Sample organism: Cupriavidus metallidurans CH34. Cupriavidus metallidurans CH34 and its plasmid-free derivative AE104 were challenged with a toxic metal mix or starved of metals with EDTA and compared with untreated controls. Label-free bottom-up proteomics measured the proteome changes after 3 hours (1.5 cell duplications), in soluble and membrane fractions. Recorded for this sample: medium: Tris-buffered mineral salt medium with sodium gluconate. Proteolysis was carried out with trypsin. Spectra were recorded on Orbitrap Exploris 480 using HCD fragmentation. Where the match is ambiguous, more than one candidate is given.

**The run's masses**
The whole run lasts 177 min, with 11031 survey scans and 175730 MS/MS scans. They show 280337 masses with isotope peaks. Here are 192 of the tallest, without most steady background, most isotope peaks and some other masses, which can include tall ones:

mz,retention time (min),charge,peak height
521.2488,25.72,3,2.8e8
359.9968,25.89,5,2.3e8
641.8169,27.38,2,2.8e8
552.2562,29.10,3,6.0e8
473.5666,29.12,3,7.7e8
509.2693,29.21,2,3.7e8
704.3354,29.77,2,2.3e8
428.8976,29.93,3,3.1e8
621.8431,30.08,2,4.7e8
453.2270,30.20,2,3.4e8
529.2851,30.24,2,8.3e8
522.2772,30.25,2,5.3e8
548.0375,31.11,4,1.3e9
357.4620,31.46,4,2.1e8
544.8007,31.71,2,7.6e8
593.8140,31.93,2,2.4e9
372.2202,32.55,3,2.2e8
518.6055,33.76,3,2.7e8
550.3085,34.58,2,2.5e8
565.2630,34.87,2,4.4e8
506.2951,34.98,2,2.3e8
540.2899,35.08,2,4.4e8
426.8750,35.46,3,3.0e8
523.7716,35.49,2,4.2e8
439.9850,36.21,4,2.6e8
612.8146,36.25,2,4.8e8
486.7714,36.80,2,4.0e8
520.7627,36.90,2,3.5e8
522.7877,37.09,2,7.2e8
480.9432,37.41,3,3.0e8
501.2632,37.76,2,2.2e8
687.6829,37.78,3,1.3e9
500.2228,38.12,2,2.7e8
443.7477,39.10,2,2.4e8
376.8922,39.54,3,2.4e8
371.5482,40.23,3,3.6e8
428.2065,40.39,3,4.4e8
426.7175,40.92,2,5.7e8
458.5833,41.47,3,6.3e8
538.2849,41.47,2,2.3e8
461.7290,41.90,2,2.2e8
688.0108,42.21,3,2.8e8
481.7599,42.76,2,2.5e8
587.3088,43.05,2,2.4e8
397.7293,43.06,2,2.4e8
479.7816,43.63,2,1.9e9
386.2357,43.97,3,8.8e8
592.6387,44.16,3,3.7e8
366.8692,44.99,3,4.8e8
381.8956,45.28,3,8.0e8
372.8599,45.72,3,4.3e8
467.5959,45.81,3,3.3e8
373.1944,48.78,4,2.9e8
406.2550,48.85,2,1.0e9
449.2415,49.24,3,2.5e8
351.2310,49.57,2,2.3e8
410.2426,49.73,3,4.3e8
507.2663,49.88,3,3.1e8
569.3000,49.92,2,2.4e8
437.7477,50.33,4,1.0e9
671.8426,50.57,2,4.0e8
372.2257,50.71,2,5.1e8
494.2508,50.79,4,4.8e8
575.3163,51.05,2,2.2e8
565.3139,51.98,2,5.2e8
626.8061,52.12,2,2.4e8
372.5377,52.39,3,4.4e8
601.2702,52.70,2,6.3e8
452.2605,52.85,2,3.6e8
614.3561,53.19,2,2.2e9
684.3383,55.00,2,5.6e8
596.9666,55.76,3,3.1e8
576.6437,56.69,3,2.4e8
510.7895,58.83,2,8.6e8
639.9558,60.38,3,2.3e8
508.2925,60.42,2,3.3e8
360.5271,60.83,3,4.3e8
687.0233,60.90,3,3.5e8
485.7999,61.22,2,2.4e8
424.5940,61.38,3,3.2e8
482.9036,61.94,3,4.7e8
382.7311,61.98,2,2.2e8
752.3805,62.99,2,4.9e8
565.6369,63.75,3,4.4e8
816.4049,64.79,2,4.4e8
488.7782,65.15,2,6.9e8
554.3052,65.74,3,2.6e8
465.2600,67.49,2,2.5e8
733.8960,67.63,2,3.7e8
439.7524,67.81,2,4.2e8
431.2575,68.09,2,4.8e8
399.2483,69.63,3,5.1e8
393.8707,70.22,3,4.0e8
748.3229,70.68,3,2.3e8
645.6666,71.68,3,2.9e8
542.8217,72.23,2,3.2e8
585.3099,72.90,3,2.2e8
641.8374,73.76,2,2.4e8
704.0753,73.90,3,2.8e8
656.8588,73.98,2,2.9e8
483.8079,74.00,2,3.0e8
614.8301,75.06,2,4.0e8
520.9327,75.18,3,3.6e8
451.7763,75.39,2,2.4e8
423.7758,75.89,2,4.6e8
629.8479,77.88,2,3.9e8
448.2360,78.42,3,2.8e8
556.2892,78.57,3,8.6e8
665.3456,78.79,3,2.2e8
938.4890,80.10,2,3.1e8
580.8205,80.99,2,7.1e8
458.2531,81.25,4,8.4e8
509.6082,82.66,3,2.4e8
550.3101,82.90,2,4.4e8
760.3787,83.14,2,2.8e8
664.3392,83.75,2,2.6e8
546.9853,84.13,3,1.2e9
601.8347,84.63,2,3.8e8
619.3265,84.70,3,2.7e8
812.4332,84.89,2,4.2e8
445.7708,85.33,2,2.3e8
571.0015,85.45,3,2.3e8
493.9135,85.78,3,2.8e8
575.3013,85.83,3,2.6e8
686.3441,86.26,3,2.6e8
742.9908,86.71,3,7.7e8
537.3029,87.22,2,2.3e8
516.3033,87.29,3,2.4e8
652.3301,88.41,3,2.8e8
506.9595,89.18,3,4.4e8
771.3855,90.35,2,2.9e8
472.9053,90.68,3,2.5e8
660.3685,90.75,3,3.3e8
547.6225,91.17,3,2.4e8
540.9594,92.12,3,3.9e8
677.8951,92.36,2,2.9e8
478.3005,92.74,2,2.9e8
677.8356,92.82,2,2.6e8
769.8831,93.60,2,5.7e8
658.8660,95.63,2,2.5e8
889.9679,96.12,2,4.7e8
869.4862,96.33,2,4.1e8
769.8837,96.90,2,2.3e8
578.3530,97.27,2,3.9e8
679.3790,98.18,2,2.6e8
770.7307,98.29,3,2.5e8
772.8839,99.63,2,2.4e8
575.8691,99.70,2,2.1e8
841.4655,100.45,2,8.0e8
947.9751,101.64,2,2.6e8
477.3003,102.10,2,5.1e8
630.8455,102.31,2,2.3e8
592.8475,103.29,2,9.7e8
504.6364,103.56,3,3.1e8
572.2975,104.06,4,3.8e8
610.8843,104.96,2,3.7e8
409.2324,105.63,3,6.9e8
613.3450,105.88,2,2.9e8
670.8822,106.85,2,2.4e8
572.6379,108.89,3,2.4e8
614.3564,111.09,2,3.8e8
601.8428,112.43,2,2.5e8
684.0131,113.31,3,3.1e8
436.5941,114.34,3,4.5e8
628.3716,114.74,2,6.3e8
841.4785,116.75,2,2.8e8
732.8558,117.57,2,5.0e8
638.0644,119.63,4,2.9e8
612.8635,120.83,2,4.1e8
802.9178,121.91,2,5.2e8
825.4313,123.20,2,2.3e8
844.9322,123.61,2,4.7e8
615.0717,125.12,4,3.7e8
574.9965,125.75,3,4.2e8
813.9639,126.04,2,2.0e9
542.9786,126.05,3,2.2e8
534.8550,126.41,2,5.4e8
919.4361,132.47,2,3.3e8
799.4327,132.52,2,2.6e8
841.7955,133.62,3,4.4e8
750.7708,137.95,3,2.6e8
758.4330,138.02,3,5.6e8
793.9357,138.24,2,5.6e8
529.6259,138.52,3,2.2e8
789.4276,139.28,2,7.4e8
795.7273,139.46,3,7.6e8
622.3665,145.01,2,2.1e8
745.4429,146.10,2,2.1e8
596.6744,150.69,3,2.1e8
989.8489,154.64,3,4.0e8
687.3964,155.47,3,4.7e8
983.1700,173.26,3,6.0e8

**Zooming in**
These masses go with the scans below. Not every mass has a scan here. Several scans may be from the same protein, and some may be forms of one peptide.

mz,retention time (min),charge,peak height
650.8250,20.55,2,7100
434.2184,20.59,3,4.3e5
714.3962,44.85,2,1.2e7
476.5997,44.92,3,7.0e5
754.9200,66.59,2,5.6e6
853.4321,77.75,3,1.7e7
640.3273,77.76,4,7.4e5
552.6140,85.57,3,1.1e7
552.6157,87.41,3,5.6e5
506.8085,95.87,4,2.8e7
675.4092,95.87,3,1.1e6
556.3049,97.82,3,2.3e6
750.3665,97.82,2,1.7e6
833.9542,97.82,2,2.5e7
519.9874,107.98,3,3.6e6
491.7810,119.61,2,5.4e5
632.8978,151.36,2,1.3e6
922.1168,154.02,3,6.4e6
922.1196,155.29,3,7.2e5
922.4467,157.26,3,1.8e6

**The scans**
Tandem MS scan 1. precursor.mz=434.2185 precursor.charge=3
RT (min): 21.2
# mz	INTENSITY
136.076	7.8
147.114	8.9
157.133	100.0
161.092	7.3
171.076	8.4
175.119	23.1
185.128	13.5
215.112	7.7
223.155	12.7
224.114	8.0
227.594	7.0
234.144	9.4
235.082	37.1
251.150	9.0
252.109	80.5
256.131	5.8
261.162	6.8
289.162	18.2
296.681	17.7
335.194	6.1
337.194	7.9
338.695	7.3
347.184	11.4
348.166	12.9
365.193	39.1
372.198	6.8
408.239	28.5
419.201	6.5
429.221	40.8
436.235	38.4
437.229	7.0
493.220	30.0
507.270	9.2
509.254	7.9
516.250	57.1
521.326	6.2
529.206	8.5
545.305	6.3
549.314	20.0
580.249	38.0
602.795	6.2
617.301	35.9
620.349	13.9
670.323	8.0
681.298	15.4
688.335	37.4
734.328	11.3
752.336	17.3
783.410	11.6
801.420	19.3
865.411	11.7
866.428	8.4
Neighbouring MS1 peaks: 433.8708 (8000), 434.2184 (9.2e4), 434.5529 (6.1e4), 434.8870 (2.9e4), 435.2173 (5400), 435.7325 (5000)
Candidates, best first:
1. AINHLATSGM(+15.99)NR 0.99
Protein: Branched-chain amino acid ABC transporter, periplasmic component (Rmet_5877, Q1LAU0)
Peak identities: a2 157.133 | y1 175.119 | b2 185.128 | y2 289.162 | internal INH 365.193 | y3-CH4SO 372.198 | b4-NH3 419.201 | y4-CH4SO 429.221 | b4 436.235 | y4 493.220 | y5-CH4SO 516.250 | b5 549.314 | y5 580.249 | y6-CH4SO 617.301 | b6 620.349 | y6 681.298 | y7-CH4SO 688.335 | y7-H2O 734.328 | y7 752.336 | y8-CH4SO 801.420 | y8 865.411

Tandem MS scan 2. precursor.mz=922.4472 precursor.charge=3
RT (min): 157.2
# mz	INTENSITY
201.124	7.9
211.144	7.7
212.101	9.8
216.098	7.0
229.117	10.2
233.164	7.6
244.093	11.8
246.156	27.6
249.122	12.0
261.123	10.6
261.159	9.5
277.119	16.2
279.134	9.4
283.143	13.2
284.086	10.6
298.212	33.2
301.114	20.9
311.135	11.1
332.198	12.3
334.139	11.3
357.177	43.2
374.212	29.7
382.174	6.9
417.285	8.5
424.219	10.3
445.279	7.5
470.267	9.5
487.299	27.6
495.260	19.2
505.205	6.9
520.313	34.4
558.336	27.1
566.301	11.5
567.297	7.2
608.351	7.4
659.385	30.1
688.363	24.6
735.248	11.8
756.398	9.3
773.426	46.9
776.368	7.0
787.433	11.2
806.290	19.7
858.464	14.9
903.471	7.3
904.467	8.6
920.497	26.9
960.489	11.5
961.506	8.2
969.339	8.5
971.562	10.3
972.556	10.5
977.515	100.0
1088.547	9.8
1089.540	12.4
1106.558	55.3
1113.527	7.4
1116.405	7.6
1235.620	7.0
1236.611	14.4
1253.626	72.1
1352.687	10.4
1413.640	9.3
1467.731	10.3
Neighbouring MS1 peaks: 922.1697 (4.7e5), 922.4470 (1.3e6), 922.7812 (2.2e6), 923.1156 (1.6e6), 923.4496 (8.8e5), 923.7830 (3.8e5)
Candidates, best first:
1. IAIFYAN(+0.98)DGFGQDVFEGFNTALQAR 0.90
Protein: Branched-chain amino acid ABC transporter, periplasmic component (Rmet_5877, Q1LAU0)
Peak identities: internal NT 216.098 | internal IF-CO 233.164 | internal QD 244.093 | y2 246.156 | internal FE-CO 249.122 | internal IF 261.159 | internal FE 277.119 | b3 298.212 | internal GQD 301.114 | internal AIF 332.198 | internal FEG 334.139 | y3 374.212 | internal FYA 382.174 | a4 417.285 | b4 445.279 | y4-NH3 470.267 | y4 487.299 | internal AIFY 495.260 | y5 558.336 | b5 608.351 | y6 659.385 | y7-NH3 756.398 | y7 773.426 | y8-NH3 903.471 | y8 920.497 | y9-NH3 960.489 | y9 977.515 | y10-H2O 1088.547 | y10-NH3 1089.540 | y10 1106.558 | b10 1113.527 | y11-H2O 1235.620 | y11-NH3 1236.611 | y11 1253.626 | y12 1352.687 | b13 1413.640 | y13 1467.731

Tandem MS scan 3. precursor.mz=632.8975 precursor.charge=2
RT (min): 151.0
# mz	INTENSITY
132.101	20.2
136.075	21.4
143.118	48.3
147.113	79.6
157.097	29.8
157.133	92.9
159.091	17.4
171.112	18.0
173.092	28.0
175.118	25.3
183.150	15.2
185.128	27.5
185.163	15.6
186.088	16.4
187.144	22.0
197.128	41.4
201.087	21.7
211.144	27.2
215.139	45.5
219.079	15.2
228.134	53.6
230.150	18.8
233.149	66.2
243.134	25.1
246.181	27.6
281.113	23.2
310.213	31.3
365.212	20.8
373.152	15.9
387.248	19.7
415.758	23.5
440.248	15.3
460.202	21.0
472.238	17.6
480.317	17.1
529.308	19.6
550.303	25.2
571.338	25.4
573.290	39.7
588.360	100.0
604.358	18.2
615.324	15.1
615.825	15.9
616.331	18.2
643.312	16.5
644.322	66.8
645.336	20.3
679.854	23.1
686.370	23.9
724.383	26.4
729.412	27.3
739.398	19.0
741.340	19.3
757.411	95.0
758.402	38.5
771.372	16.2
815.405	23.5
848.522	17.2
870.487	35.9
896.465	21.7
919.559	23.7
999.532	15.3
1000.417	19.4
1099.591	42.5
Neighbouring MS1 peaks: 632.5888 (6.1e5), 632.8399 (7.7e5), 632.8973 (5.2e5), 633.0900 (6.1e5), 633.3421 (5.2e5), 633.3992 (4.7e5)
Candidates, best first:
1. VPLVAPLTGAITL 0.90
Protein: Branched-chain amino acid ABC transporter, periplasmic component (Rmet_5877, Q1LAU0)
Peak identities: y1 132.101 | b2 197.128 | y2-H2O 215.139 | y2 233.149 | b3 310.213 | b5 480.317 | b9 848.522 | b10 919.559

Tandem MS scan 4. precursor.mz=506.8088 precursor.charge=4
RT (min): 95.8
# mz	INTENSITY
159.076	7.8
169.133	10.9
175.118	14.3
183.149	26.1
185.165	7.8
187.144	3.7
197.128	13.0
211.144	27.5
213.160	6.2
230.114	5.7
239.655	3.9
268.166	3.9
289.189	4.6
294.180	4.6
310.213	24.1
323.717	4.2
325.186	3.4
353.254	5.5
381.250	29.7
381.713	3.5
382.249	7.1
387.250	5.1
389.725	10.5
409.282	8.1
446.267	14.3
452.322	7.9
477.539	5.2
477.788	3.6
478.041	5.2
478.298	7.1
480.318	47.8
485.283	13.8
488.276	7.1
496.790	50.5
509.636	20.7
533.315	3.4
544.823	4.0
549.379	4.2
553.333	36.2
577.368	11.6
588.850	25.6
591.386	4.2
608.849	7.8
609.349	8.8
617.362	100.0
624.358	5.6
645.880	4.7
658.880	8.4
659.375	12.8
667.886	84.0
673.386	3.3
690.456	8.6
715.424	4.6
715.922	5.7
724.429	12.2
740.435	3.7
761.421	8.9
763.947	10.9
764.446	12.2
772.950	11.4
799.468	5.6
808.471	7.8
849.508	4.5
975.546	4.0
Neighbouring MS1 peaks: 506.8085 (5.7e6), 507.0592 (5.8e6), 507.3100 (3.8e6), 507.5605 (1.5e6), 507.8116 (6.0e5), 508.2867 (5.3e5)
Relative to scan 3, this peptide measures about 759.43 Da heavier. Shared peaks include that scan's b2, b3 and b5.
Candidates, best first:
1. VPLVAPLTGAITLHRPVNR 0.98
Protein: Branched-chain amino acid ABC transporter, periplasmic component (Rmet_5877, Q1LAU0)
Peak identities: internal TG 159.076 | a2 169.133 | y1 175.118 | internal PL-CO 183.149 | internal LV-CO 185.165 | b2 197.128 | internal PL 211.144 | internal LV 213.160 | internal TGA 230.114 | internal VAP 268.166 | b3 310.213 | internal PLVA 381.250 | y6++ 389.725 | b4 409.282 | y7++ 446.267 | a5 452.322 | b5 480.318 | y4 485.283 | y8-NH3++ 488.276 | y8++ 496.790 | y9-NH3++ 544.823 | a6 549.379 | y9++ 553.333 | b6 577.368 | y10++ 588.850 | internal PLVAPL 591.386 | y11-NH3++ 608.849 | y11-NH3++ isotope 609.349 | y11++ 617.362 | y5-NH3 624.358 | y12-H2O++ 658.880 | y12-NH3++ 659.375 | y12++ 667.886 | b7 690.456 | y13-H2O++ 715.424 | y13-NH3++ 715.922 | y13++ 724.429 | y6-NH3 761.421 | y14-H2O++ 763.947 | y14-NH3++ 764.446 | y14++ 772.950 | y15-H2O++ 799.468 | y15++ 808.471 | y8-NH3 975.546

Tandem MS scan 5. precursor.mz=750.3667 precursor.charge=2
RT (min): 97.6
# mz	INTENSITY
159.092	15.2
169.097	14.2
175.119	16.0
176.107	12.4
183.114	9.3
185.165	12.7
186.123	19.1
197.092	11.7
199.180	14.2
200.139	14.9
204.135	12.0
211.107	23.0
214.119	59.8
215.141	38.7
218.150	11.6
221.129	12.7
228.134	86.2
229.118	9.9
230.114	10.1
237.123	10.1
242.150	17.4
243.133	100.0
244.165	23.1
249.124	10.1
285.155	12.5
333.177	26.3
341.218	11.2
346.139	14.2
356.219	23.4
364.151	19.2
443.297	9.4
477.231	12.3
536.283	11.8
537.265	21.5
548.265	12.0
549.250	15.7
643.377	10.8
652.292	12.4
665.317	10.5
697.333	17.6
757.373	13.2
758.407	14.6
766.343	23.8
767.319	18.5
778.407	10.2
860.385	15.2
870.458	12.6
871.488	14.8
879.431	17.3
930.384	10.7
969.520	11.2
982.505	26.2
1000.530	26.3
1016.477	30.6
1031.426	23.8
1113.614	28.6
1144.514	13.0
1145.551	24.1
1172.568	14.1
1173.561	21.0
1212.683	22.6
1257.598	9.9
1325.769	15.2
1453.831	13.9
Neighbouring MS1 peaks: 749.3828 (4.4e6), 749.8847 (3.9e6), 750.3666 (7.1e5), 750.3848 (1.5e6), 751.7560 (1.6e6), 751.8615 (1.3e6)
Candidates, best first:
1. IELLTYDDGFDAK 0.99
Protein: Branched-chain amino acid ABC transporter, periplasmic component (Rmet_5877, Q1LAU0)
Peak identities: y2-H2O 200.139 | a2 215.141 | y2 218.150 | b2 243.133 | y3 333.177 | b3 356.219 | y5 537.265 | y6 652.292 | y7 767.319 | y8 930.384 | y9 1031.426 | y10 1144.514 | y11 1257.598
Apparently also in the isolation window: FTDAWLSMAGSADK [z=2] - b2 249.124 | b3 364.151 | y5 477.231 | y6 548.265 | y8 766.343

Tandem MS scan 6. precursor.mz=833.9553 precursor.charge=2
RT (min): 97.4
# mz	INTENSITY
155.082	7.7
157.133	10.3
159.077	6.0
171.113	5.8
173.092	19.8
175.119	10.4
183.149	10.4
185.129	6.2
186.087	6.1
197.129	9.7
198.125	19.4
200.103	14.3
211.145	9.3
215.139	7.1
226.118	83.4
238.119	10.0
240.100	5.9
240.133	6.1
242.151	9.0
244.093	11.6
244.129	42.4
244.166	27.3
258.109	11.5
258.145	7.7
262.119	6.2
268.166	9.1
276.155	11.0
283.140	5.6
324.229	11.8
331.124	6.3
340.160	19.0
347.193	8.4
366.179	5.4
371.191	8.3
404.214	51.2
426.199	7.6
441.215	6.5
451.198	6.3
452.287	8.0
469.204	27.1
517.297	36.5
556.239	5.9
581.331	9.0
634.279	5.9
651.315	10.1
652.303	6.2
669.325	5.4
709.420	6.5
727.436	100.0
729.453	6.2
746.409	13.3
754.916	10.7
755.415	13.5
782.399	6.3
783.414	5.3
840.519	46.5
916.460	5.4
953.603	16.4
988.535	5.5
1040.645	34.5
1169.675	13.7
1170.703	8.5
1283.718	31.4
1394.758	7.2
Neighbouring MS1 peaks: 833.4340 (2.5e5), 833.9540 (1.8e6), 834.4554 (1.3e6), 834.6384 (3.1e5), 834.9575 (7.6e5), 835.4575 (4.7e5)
Candidates, best first:
1. GTPQNESILPIIGAEK 0.99
Protein: Branched-chain amino acid ABC transporter, periplasmic component (Rmet_5877, Q1LAU0)
Peak identities: b2 159.077 | internal IG 171.113 | internal LP-CO 183.149 | internal PQ-CO 198.125 | internal LP 211.145 | internal PQ 226.118 | b3-H2O 238.119 | internal GAE-H2O 240.100 | internal IGA 242.151 | internal NE 244.093 | internal GAE 258.109 | y2-H2O 258.145 | y2 276.155 | internal ILP 324.229 | internal NES 331.124 | internal PQN 340.160 | y3 347.193 | b4-H2O 366.179 | internal IGAE 371.191 | y4 404.214 | internal PIIGA 452.287 | internal PQNE 469.204 | y5 517.297 | internal PQNES 556.239 | internal PIIGAE 581.331 | internal PQNESI 669.325 | y7-H2O 709.420 | y7 727.436 | y14-NH3++ 746.409 | y14++ 754.916 | y14++ isotope 755.415 | y8 840.519 | y9 953.603 | y11 1169.675 | y12 1283.718 | y13-NH3 1394.758

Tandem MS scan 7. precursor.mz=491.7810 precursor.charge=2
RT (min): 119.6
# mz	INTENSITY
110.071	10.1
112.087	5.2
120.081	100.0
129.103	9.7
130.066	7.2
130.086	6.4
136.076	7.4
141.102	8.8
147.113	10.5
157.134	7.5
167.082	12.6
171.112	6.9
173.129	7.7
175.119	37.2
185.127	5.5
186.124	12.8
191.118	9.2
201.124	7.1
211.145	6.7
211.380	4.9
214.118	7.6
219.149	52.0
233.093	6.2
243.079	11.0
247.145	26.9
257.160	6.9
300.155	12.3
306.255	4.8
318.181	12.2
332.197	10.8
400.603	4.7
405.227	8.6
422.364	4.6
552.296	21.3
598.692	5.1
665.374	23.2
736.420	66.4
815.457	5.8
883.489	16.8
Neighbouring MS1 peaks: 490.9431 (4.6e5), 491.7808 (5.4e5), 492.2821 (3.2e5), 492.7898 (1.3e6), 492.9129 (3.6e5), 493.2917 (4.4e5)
Candidates, best first:
1. VFALFMVR 0.99
Protein: Branched-chain amino acid ABC transporter, periplasmic component (Rmet_5877, Q1LAU0)
Peak identities: Imm-R-NH3 112.087 | Imm-F 120.081 | internal AL-CO 157.134 | y1 175.119 | internal AL 185.127 | a2 219.149 | b2 247.145 | y2-NH3 257.160 | b3 318.181 | internal FAL 332.197 | y3 405.227 | y4 552.296 | y5 665.374 | y6 736.420 | y7 883.489

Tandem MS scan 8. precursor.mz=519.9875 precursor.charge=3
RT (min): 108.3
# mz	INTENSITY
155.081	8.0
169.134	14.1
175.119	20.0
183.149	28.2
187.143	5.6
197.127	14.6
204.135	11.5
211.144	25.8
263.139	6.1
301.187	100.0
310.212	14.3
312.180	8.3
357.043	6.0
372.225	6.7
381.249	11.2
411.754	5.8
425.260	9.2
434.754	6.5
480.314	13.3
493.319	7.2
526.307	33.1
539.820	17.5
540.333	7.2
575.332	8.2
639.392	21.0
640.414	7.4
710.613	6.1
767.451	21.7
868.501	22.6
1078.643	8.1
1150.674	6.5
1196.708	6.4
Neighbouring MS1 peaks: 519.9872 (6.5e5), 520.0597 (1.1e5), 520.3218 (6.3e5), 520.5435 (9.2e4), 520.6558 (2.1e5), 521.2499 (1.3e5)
Against scan 3, this peptide measures about 293.16 Da heavier. Recurring here: scan 3's b2, b3 and b5. Shifted by that mass: scan 3's y1 to 425.260 (y3 here), y2 to 526.307 (y4 here).
Candidates, best first:
1. VPLVAPLTGAITLHR 0.99
Protein: Branched-chain amino acid ABC transporter, periplasmic component (Rmet_5877, Q1LAU0)
Peak identities: a2 169.134 | y1 175.119 | internal PL-CO 183.149 | b2 197.127 | internal PL 211.144 | b3 310.212 | y2 312.180 | internal PLVA 381.249 | y3 425.260 | y8++ 434.754 | b5 480.314 | y4 526.307 | y10++ 539.820 | y11++ 575.332 | y5 639.392 | y7 767.451 | y8 868.501 | y10 1078.643

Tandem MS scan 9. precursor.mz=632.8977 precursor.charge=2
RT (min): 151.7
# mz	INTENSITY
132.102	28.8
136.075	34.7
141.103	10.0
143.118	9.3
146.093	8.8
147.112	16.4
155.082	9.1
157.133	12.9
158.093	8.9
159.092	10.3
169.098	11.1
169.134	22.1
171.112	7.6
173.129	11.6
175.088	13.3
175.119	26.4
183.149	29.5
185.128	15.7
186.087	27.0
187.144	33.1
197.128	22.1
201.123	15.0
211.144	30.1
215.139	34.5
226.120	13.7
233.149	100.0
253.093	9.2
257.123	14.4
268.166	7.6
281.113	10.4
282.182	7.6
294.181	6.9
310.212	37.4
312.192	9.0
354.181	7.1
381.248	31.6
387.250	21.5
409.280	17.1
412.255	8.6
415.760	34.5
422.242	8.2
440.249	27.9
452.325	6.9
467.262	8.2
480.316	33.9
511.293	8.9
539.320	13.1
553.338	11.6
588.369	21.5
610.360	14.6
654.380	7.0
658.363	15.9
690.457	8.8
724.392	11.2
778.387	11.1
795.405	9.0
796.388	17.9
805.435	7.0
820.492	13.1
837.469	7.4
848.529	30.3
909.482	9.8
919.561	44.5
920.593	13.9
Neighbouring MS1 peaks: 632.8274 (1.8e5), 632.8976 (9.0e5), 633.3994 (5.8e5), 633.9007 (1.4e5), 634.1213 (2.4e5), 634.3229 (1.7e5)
Same precursor as scan 3. Shared peaks include that scan's b2, b3, b5, b9, b10, y1 and y2.
Candidates, best first:
1. VPLVAPLTGAITL 0.99
Protein: Branched-chain amino acid ABC transporter, periplasmic component (Rmet_5877, Q1LAU0)
Peak identities: y1 132.102 | a2 169.134 | b2 197.128 | y2-H2O 215.139 | y2 233.149 | internal VAP 268.166 | internal APL 282.182 | internal PLT-H2O 294.181 | b3 310.212 | internal PLT 312.192 | internal PLVA 381.248 | b4 409.280 | internal PLTGA 440.249 | a5 452.325 | b5 480.316 | internal PLTGAI 553.338 | b7 690.457 | b9 848.529 | b10 919.561

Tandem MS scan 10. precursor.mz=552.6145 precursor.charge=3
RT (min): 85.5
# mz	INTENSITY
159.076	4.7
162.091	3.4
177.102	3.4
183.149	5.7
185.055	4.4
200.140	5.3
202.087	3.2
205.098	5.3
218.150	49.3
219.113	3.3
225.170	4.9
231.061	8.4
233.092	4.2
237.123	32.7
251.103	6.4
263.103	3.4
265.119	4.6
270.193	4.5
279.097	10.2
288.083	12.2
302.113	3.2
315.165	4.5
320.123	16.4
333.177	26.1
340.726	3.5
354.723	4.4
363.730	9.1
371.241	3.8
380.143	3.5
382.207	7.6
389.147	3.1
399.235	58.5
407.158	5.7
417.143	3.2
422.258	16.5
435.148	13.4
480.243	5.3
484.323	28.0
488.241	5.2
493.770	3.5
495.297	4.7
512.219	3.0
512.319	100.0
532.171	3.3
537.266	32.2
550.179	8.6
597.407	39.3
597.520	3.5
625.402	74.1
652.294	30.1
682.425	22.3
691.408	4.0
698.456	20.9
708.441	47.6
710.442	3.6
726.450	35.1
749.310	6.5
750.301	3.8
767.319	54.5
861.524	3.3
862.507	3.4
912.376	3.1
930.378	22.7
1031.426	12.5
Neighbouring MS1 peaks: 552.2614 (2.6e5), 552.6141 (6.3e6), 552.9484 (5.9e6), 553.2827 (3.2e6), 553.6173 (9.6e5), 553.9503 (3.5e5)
Against scan 5, the neutral mass is about 156.10 Da heavier. Shared peaks include scan 5's y2, y3, y5, y6, y7, y8 and y9. Moved by the same mass: scan 5's b2 to 399.235 (b3 here), b3 to 512.319 (b4 here).
Candidates, best first:
1. RIELLTYDDGFDAK 0.99
Protein: Branched-chain amino acid ABC transporter, periplasmic component (Rmet_5877, Q1LAU0)
Peak identities: internal GF-CO 177.102 | y2-H2O 200.140 | internal GF 205.098 | y2 218.150 | internal DD 231.061 | internal TY-CO 237.123 | internal YD-CO 251.103 | internal FD 263.103 | internal TY 265.119 | b2 270.193 | internal YD 279.097 | internal DDG 288.083 | y3-H2O 315.165 | internal DGF 320.123 | y3 333.177 | b6-H2O++ 354.723 | b6++ 363.730 | a3 371.241 | internal TYD 380.143 | b3-NH3 382.207 | b3 399.235 | internal DDGF 435.148 | y4 480.243 | a4 484.323 | b8-H2O++ 493.770 | b4-NH3 495.297 | b4 512.319 | y5 537.266 | a5 597.407 | b5 625.402 | y6 652.294 | a6 698.456 | b6-H2O 708.441 | b6 726.450 | y7-H2O 749.310 | y7-NH3 750.301 | y7 767.319 | y8-H2O 912.376 | y8 930.378 | y9 1031.426

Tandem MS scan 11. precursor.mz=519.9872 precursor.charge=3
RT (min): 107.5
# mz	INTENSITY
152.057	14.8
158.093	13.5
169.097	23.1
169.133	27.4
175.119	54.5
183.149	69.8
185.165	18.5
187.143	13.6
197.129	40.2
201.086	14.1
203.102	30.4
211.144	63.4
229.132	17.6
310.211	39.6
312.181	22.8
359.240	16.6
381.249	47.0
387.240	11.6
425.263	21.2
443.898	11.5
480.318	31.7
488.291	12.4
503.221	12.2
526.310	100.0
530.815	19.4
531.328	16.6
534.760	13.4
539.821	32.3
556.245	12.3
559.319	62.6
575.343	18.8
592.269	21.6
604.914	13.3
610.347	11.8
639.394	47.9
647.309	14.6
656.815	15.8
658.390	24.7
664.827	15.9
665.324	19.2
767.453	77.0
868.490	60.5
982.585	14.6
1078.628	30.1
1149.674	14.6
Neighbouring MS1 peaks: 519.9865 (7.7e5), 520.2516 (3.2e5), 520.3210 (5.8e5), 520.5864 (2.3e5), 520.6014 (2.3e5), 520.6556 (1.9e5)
Same precursor as scan 8. Shared peaks include that scan's y2, y3, y4, y5, y7, y10, y10++ and y11++.
Candidates, best first:
1. VPLVAPLTGAITLHR 0.99
Protein: Branched-chain amino acid ABC transporter, periplasmic component (Rmet_5877, Q1LAU0)
Peak identities: y1-NH3 158.093 | internal AP 169.097 | a2 169.133 | y1 175.119 | internal PL-CO 183.149 | b2 197.129 | internal PL 211.144 | b3 310.211 | y2 312.181 | internal PLVA 381.249 | y3 425.263 | b5 480.318 | y4 526.310 | y10-H2O++ 530.815 | y10++ 539.821 | y11++ 575.343 | y5 639.394 | y7 767.453 | y10 1078.628 | y11 1149.674

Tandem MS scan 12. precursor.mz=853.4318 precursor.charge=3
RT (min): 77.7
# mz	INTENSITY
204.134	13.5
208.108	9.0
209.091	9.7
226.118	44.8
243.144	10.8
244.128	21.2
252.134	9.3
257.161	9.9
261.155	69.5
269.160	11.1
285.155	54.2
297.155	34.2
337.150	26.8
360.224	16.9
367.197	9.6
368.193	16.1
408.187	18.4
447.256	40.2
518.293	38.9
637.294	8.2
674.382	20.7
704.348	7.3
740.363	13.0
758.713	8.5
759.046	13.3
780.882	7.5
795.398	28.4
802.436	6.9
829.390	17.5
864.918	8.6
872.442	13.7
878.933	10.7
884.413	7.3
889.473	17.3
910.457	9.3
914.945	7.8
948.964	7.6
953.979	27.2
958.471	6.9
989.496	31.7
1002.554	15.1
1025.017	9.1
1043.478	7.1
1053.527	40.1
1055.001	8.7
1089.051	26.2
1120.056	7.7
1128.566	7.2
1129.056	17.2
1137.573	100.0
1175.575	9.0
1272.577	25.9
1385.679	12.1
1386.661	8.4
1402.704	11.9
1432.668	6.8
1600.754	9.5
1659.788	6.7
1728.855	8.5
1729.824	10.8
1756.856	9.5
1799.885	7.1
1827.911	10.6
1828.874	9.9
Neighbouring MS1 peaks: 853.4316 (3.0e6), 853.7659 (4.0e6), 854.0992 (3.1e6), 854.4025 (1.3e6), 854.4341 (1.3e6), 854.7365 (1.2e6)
Candidates, best first:
1. GVQPAGAASFNRPMGDISQGVASVNK 0.99
Protein: Branched-chain amino acid ABC transporter, periplasmic component (Rmet_5877, Q1LAU0)
Peak identities: internal QP 226.118 | y2-H2O 243.144 | y2-NH3 244.128 | a3 257.161 | y2 261.155 | b3 285.155 | internal QPA 297.155 | y3 360.224 | internal PAGAA 368.193 | y4 447.256 | y5 518.293 | y7 674.382 | y23+++ 758.713 | y23+++ isotope 759.046 | y8 802.436 | y9-NH3 872.442 | b18++ 878.933 | y9 889.473 | y17++ 910.457 | y18++ 953.979 | y19++ 989.496 | y10 1002.554 | y20++ 1025.017 | y21++ 1053.527 | y22++ 1089.051 | y23-H2O++ 1128.566 | y23-NH3++ 1129.056 | y23++ 1137.573 | y14-NH3 1385.679 | y14 1402.704 | a18 1728.855 | b18 1756.856

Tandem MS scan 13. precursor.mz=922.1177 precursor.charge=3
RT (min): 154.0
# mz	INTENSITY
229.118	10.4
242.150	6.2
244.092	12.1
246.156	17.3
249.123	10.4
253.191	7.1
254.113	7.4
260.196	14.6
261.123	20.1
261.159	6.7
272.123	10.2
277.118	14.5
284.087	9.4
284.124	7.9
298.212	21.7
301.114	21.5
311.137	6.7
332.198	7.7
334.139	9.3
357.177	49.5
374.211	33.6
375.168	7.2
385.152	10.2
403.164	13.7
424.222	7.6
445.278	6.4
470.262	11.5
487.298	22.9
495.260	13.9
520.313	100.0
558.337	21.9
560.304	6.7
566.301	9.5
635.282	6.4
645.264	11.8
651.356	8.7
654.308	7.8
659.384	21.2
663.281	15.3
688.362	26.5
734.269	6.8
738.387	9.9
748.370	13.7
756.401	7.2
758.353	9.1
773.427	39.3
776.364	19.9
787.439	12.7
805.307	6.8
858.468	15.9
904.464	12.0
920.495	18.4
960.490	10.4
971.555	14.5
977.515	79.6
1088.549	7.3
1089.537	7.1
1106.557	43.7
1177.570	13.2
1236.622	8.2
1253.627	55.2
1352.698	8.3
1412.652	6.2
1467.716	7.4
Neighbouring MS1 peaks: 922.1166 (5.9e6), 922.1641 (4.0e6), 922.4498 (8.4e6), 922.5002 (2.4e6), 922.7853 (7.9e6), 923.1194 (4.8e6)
Against scan 2, this peptide measures about 0.99 Da lighter. Recurring here: scan 2's y6, y7, y8, y9, y10, y11, y12 and y13. Moved by the same mass: that scan's b13 to 1412.652.
Candidates, best first:
1. IAIFYANDGFGQDVFEGFNTALQAR 0.99
Protein: Branched-chain amino acid ABC transporter, periplasmic component (Rmet_5877, Q1LAU0)
Peak identities: internal LQ 242.150 | internal QD 244.092 | y2 246.156 | internal FE-CO 249.123 | internal IF 261.159 | internal FE 277.118 | b3 298.212 | internal AND 301.114 | internal FY 311.137 | internal AIF 332.198 | internal FEG 334.139 | y3 374.211 | internal IFY 424.222 | b4 445.278 | y4 487.298 | internal AIFY 495.260 | y5 558.337 | y6 659.384 | y7-NH3 756.401 | y7 773.427 | y8 920.495 | y9-NH3 960.490 | y9 977.515 | y10-H2O 1088.549 | y10-NH3 1089.537 | y10 1106.557 | y11 1253.627 | y12 1352.698 | b13 1412.652 | y13 1467.716
Apparently also in the isolation window: VEQIPADIGAEITLDQVLAVGAGDQIK [z=3] - b2 229.118 | y2 260.196 | b3 357.177 | b4 470.262 | y5 560.304 | y7 688.362 | y9 858.468 | y10 971.555

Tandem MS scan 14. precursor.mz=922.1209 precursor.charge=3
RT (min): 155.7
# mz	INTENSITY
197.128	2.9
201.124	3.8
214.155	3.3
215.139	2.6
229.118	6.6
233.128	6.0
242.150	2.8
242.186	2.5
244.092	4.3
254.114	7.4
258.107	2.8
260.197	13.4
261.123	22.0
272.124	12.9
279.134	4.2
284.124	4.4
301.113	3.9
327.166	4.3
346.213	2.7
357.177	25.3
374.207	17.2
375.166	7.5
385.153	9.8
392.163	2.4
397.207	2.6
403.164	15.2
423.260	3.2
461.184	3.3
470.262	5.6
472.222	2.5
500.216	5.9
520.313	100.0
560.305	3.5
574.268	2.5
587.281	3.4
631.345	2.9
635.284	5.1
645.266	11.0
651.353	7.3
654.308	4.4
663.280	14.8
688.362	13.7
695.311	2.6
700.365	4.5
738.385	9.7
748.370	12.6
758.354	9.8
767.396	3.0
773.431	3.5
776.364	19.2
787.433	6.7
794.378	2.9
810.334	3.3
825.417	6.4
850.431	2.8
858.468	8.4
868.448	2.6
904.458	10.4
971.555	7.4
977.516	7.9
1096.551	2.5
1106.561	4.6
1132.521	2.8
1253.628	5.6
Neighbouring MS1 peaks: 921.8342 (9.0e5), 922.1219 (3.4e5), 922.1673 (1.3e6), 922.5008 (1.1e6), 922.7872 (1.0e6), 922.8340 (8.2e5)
The same precursor as scan 13, but 2 min later. The peaks in common include scan 13's y7, y9, y10 and y11.
Candidates, best first:
1. IAIFYANDGFGQDVFEGFNTALQAR 0.60
Protein: Branched-chain amino acid ABC transporter, periplasmic component (Rmet_5877, Q1LAU0), if the peptide is right
Peak identities: y7 773.431 | y9 977.516 | y10 1106.561 | y11 1253.628
Apparently also in the isolation window: VEQIPADIGAEITLDQVLAVGAGDQIK [z=3] - b2 229.118 | y2 260.197 | b3 357.177 | b4 470.262 | y5 560.305 | y6 631.345 | y7 688.362 | y8 787.433 | y9 858.468 | y10 971.555

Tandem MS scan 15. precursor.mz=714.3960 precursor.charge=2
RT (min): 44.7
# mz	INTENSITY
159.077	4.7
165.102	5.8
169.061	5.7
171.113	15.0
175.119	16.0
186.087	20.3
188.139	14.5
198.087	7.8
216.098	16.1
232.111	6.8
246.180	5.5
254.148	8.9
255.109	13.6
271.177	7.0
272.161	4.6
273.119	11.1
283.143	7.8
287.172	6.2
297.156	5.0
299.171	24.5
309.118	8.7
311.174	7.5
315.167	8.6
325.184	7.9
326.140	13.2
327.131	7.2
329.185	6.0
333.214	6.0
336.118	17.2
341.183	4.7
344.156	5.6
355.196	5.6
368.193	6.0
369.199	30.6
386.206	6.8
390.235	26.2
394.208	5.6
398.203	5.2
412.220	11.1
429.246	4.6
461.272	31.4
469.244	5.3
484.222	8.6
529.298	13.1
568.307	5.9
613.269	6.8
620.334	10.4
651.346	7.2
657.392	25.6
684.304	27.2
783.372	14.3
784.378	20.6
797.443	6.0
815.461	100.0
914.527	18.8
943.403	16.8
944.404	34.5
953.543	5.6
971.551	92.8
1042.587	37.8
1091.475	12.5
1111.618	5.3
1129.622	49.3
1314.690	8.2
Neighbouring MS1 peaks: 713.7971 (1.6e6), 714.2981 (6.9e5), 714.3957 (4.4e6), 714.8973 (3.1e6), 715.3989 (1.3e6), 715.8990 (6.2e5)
Candidates, best first:
1. IGQSAGVTGPVAGSVK 0.99
Protein: Branched-chain amino acid ABC transporter, periplasmic component (Rmet_5877, Q1LAU0)
Peak identities: internal SA 159.077 | b2 171.113 | internal GQ 186.087 | internal QS-H2O 198.087 | internal QS 216.098 | y2 246.180 | internal GPV 254.148 | internal GQS-H2O 255.109 | a3 271.177 | internal GQS 273.119 | b3 299.171 | internal SAGV 315.167 | internal GPVA 325.184 | y3 333.214 | internal GQSA 344.156 | internal VTGP 355.196 | b4-H2O 368.193 | b4 386.206 | y4 390.235 | internal PVAGS 412.220 | y5 461.272 | y14-H2O++ 620.334 | y7 657.392 | y9-H2O 797.443 | y9 815.461 | y10 914.527 | y11-H2O 953.543 | y11 971.551 | y12 1042.587 | y13-H2O 1111.618 | y13 1129.622 | y15 1314.690

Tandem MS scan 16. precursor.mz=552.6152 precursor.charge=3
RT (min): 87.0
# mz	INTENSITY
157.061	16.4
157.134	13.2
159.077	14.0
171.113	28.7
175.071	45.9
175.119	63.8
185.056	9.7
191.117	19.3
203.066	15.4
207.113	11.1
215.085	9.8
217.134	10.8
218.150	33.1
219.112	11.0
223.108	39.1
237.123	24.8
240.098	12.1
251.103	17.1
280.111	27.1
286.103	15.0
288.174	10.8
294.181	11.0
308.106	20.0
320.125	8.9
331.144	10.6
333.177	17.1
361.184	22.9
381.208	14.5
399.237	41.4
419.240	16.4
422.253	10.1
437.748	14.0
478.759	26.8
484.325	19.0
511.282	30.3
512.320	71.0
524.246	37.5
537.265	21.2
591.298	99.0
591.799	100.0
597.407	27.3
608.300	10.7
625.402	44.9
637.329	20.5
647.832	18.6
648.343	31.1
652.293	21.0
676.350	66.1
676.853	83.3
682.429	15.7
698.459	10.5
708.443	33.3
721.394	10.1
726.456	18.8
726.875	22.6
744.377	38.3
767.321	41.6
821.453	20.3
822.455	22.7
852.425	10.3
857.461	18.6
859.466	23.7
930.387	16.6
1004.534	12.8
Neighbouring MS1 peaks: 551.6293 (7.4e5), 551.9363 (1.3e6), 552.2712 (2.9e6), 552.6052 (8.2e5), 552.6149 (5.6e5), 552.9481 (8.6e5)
Same precursor as scan 10, but 2 min later. Shared peaks include that scan's b5, b6, y2, y3, y5, y6, y7 and y8.
Candidates, best first:
1. RIELLTYDDGFDAK 0.99
Protein: Branched-chain amino acid ABC transporter, periplasmic component (Rmet_5877, Q1LAU0)
Peak identities: b3-H2O++ 191.117 | y2 218.150 | internal DGF 320.125 | y3 333.177 | b3 399.237 | a4 484.325 | b4 512.320 | y5 537.265 | a5 597.407 | b5 625.402 | y6 652.293 | a6 698.459 | b6-H2O 708.443 | b6 726.456 | y7 767.321 | y8 930.387 | b8 1004.534

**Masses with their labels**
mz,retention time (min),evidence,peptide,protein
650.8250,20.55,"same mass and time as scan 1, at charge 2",AINHLATSGM(+15.99)NR,"Branched-chain amino acid ABC transporter, periplasmic component (Q1LAU0)"
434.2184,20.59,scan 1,AINHLATSGM(+15.99)NR,"Branched-chain amino acid ABC transporter, periplasmic component (Q1LAU0)"
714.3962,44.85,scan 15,IGQSAGVTGPVAGSVK,"Branched-chain amino acid ABC transporter, periplasmic component (Q1LAU0)"
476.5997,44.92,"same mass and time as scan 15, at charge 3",IGQSAGVTGPVAGSVK,"Branched-chain amino acid ABC transporter, periplasmic component (Q1LAU0)"
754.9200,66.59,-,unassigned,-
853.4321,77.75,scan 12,GVQPAGAASFNRPMGDISQGVASVNK,"Branched-chain amino acid ABC transporter, periplasmic component (Q1LAU0)"
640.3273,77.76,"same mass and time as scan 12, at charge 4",GVQPAGAASFNRPMGDISQGVASVNK,"Branched-chain amino acid ABC transporter, periplasmic component (Q1LAU0)"
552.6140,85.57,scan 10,RIELLTYDDGFDAK,"Branched-chain amino acid ABC transporter, periplasmic component (Q1LAU0)"
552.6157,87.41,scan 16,RIELLTYDDGFDAK,"Branched-chain amino acid ABC transporter, periplasmic component (Q1LAU0)"
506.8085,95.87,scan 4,VPLVAPLTGAITLHRPVNR,"Branched-chain amino acid ABC transporter, periplasmic component (Q1LAU0)"
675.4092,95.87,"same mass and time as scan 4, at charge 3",VPLVAPLTGAITLHRPVNR,"Branched-chain amino acid ABC transporter, periplasmic component (Q1LAU0)"
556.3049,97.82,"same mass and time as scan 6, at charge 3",GTPQNESILPIIGAEK,"Branched-chain amino acid ABC transporter, periplasmic component (Q1LAU0)"
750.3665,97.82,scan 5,IELLTYDDGFDAK,"Branched-chain amino acid ABC transporter, periplasmic component (Q1LAU0)"
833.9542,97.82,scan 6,GTPQNESILPIIGAEK,"Branched-chain amino acid ABC transporter, periplasmic component (Q1LAU0)"
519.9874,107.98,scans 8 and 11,VPLVAPLTGAITLHR,"Branched-chain amino acid ABC transporter, periplasmic component (Q1LAU0)"
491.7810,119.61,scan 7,VFALFMVR,"Branched-chain amino acid ABC transporter, periplasmic component (Q1LAU0)"
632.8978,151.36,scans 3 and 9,VPLVAPLTGAITL,"Branched-chain amino acid ABC transporter, periplasmic component (Q1LAU0)"
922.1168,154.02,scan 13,IAIFYANDGFGQDVFEGFNTALQAR,"Branched-chain amino acid ABC transporter, periplasmic component (Q1LAU0)"
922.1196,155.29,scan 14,IAIFYANDGFGQDVFEGFNTALQAR (uncertain),"Branched-chain amino acid ABC transporter, periplasmic component (Q1LAU0), if the peptide is right"
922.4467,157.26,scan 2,IAIFYAN(+0.98)DGFGQDVFEGFNTALQAR,"Branched-chain amino acid ABC transporter, periplasmic component (Q1LAU0)"

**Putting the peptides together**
- Scans 1, 2, 3, 4, 5, 6, 7, 8, 9, 10, 11, 12, 13, 15 and 16: 11 peptides of Branched-chain amino acid ABC transporter, periplasmic component (Rmet_5877, Q1LAU0). These scans cover residues 36-51, 74-87, 102-144 and 160-222 of its 379 residues. Scan 14 may belong here too.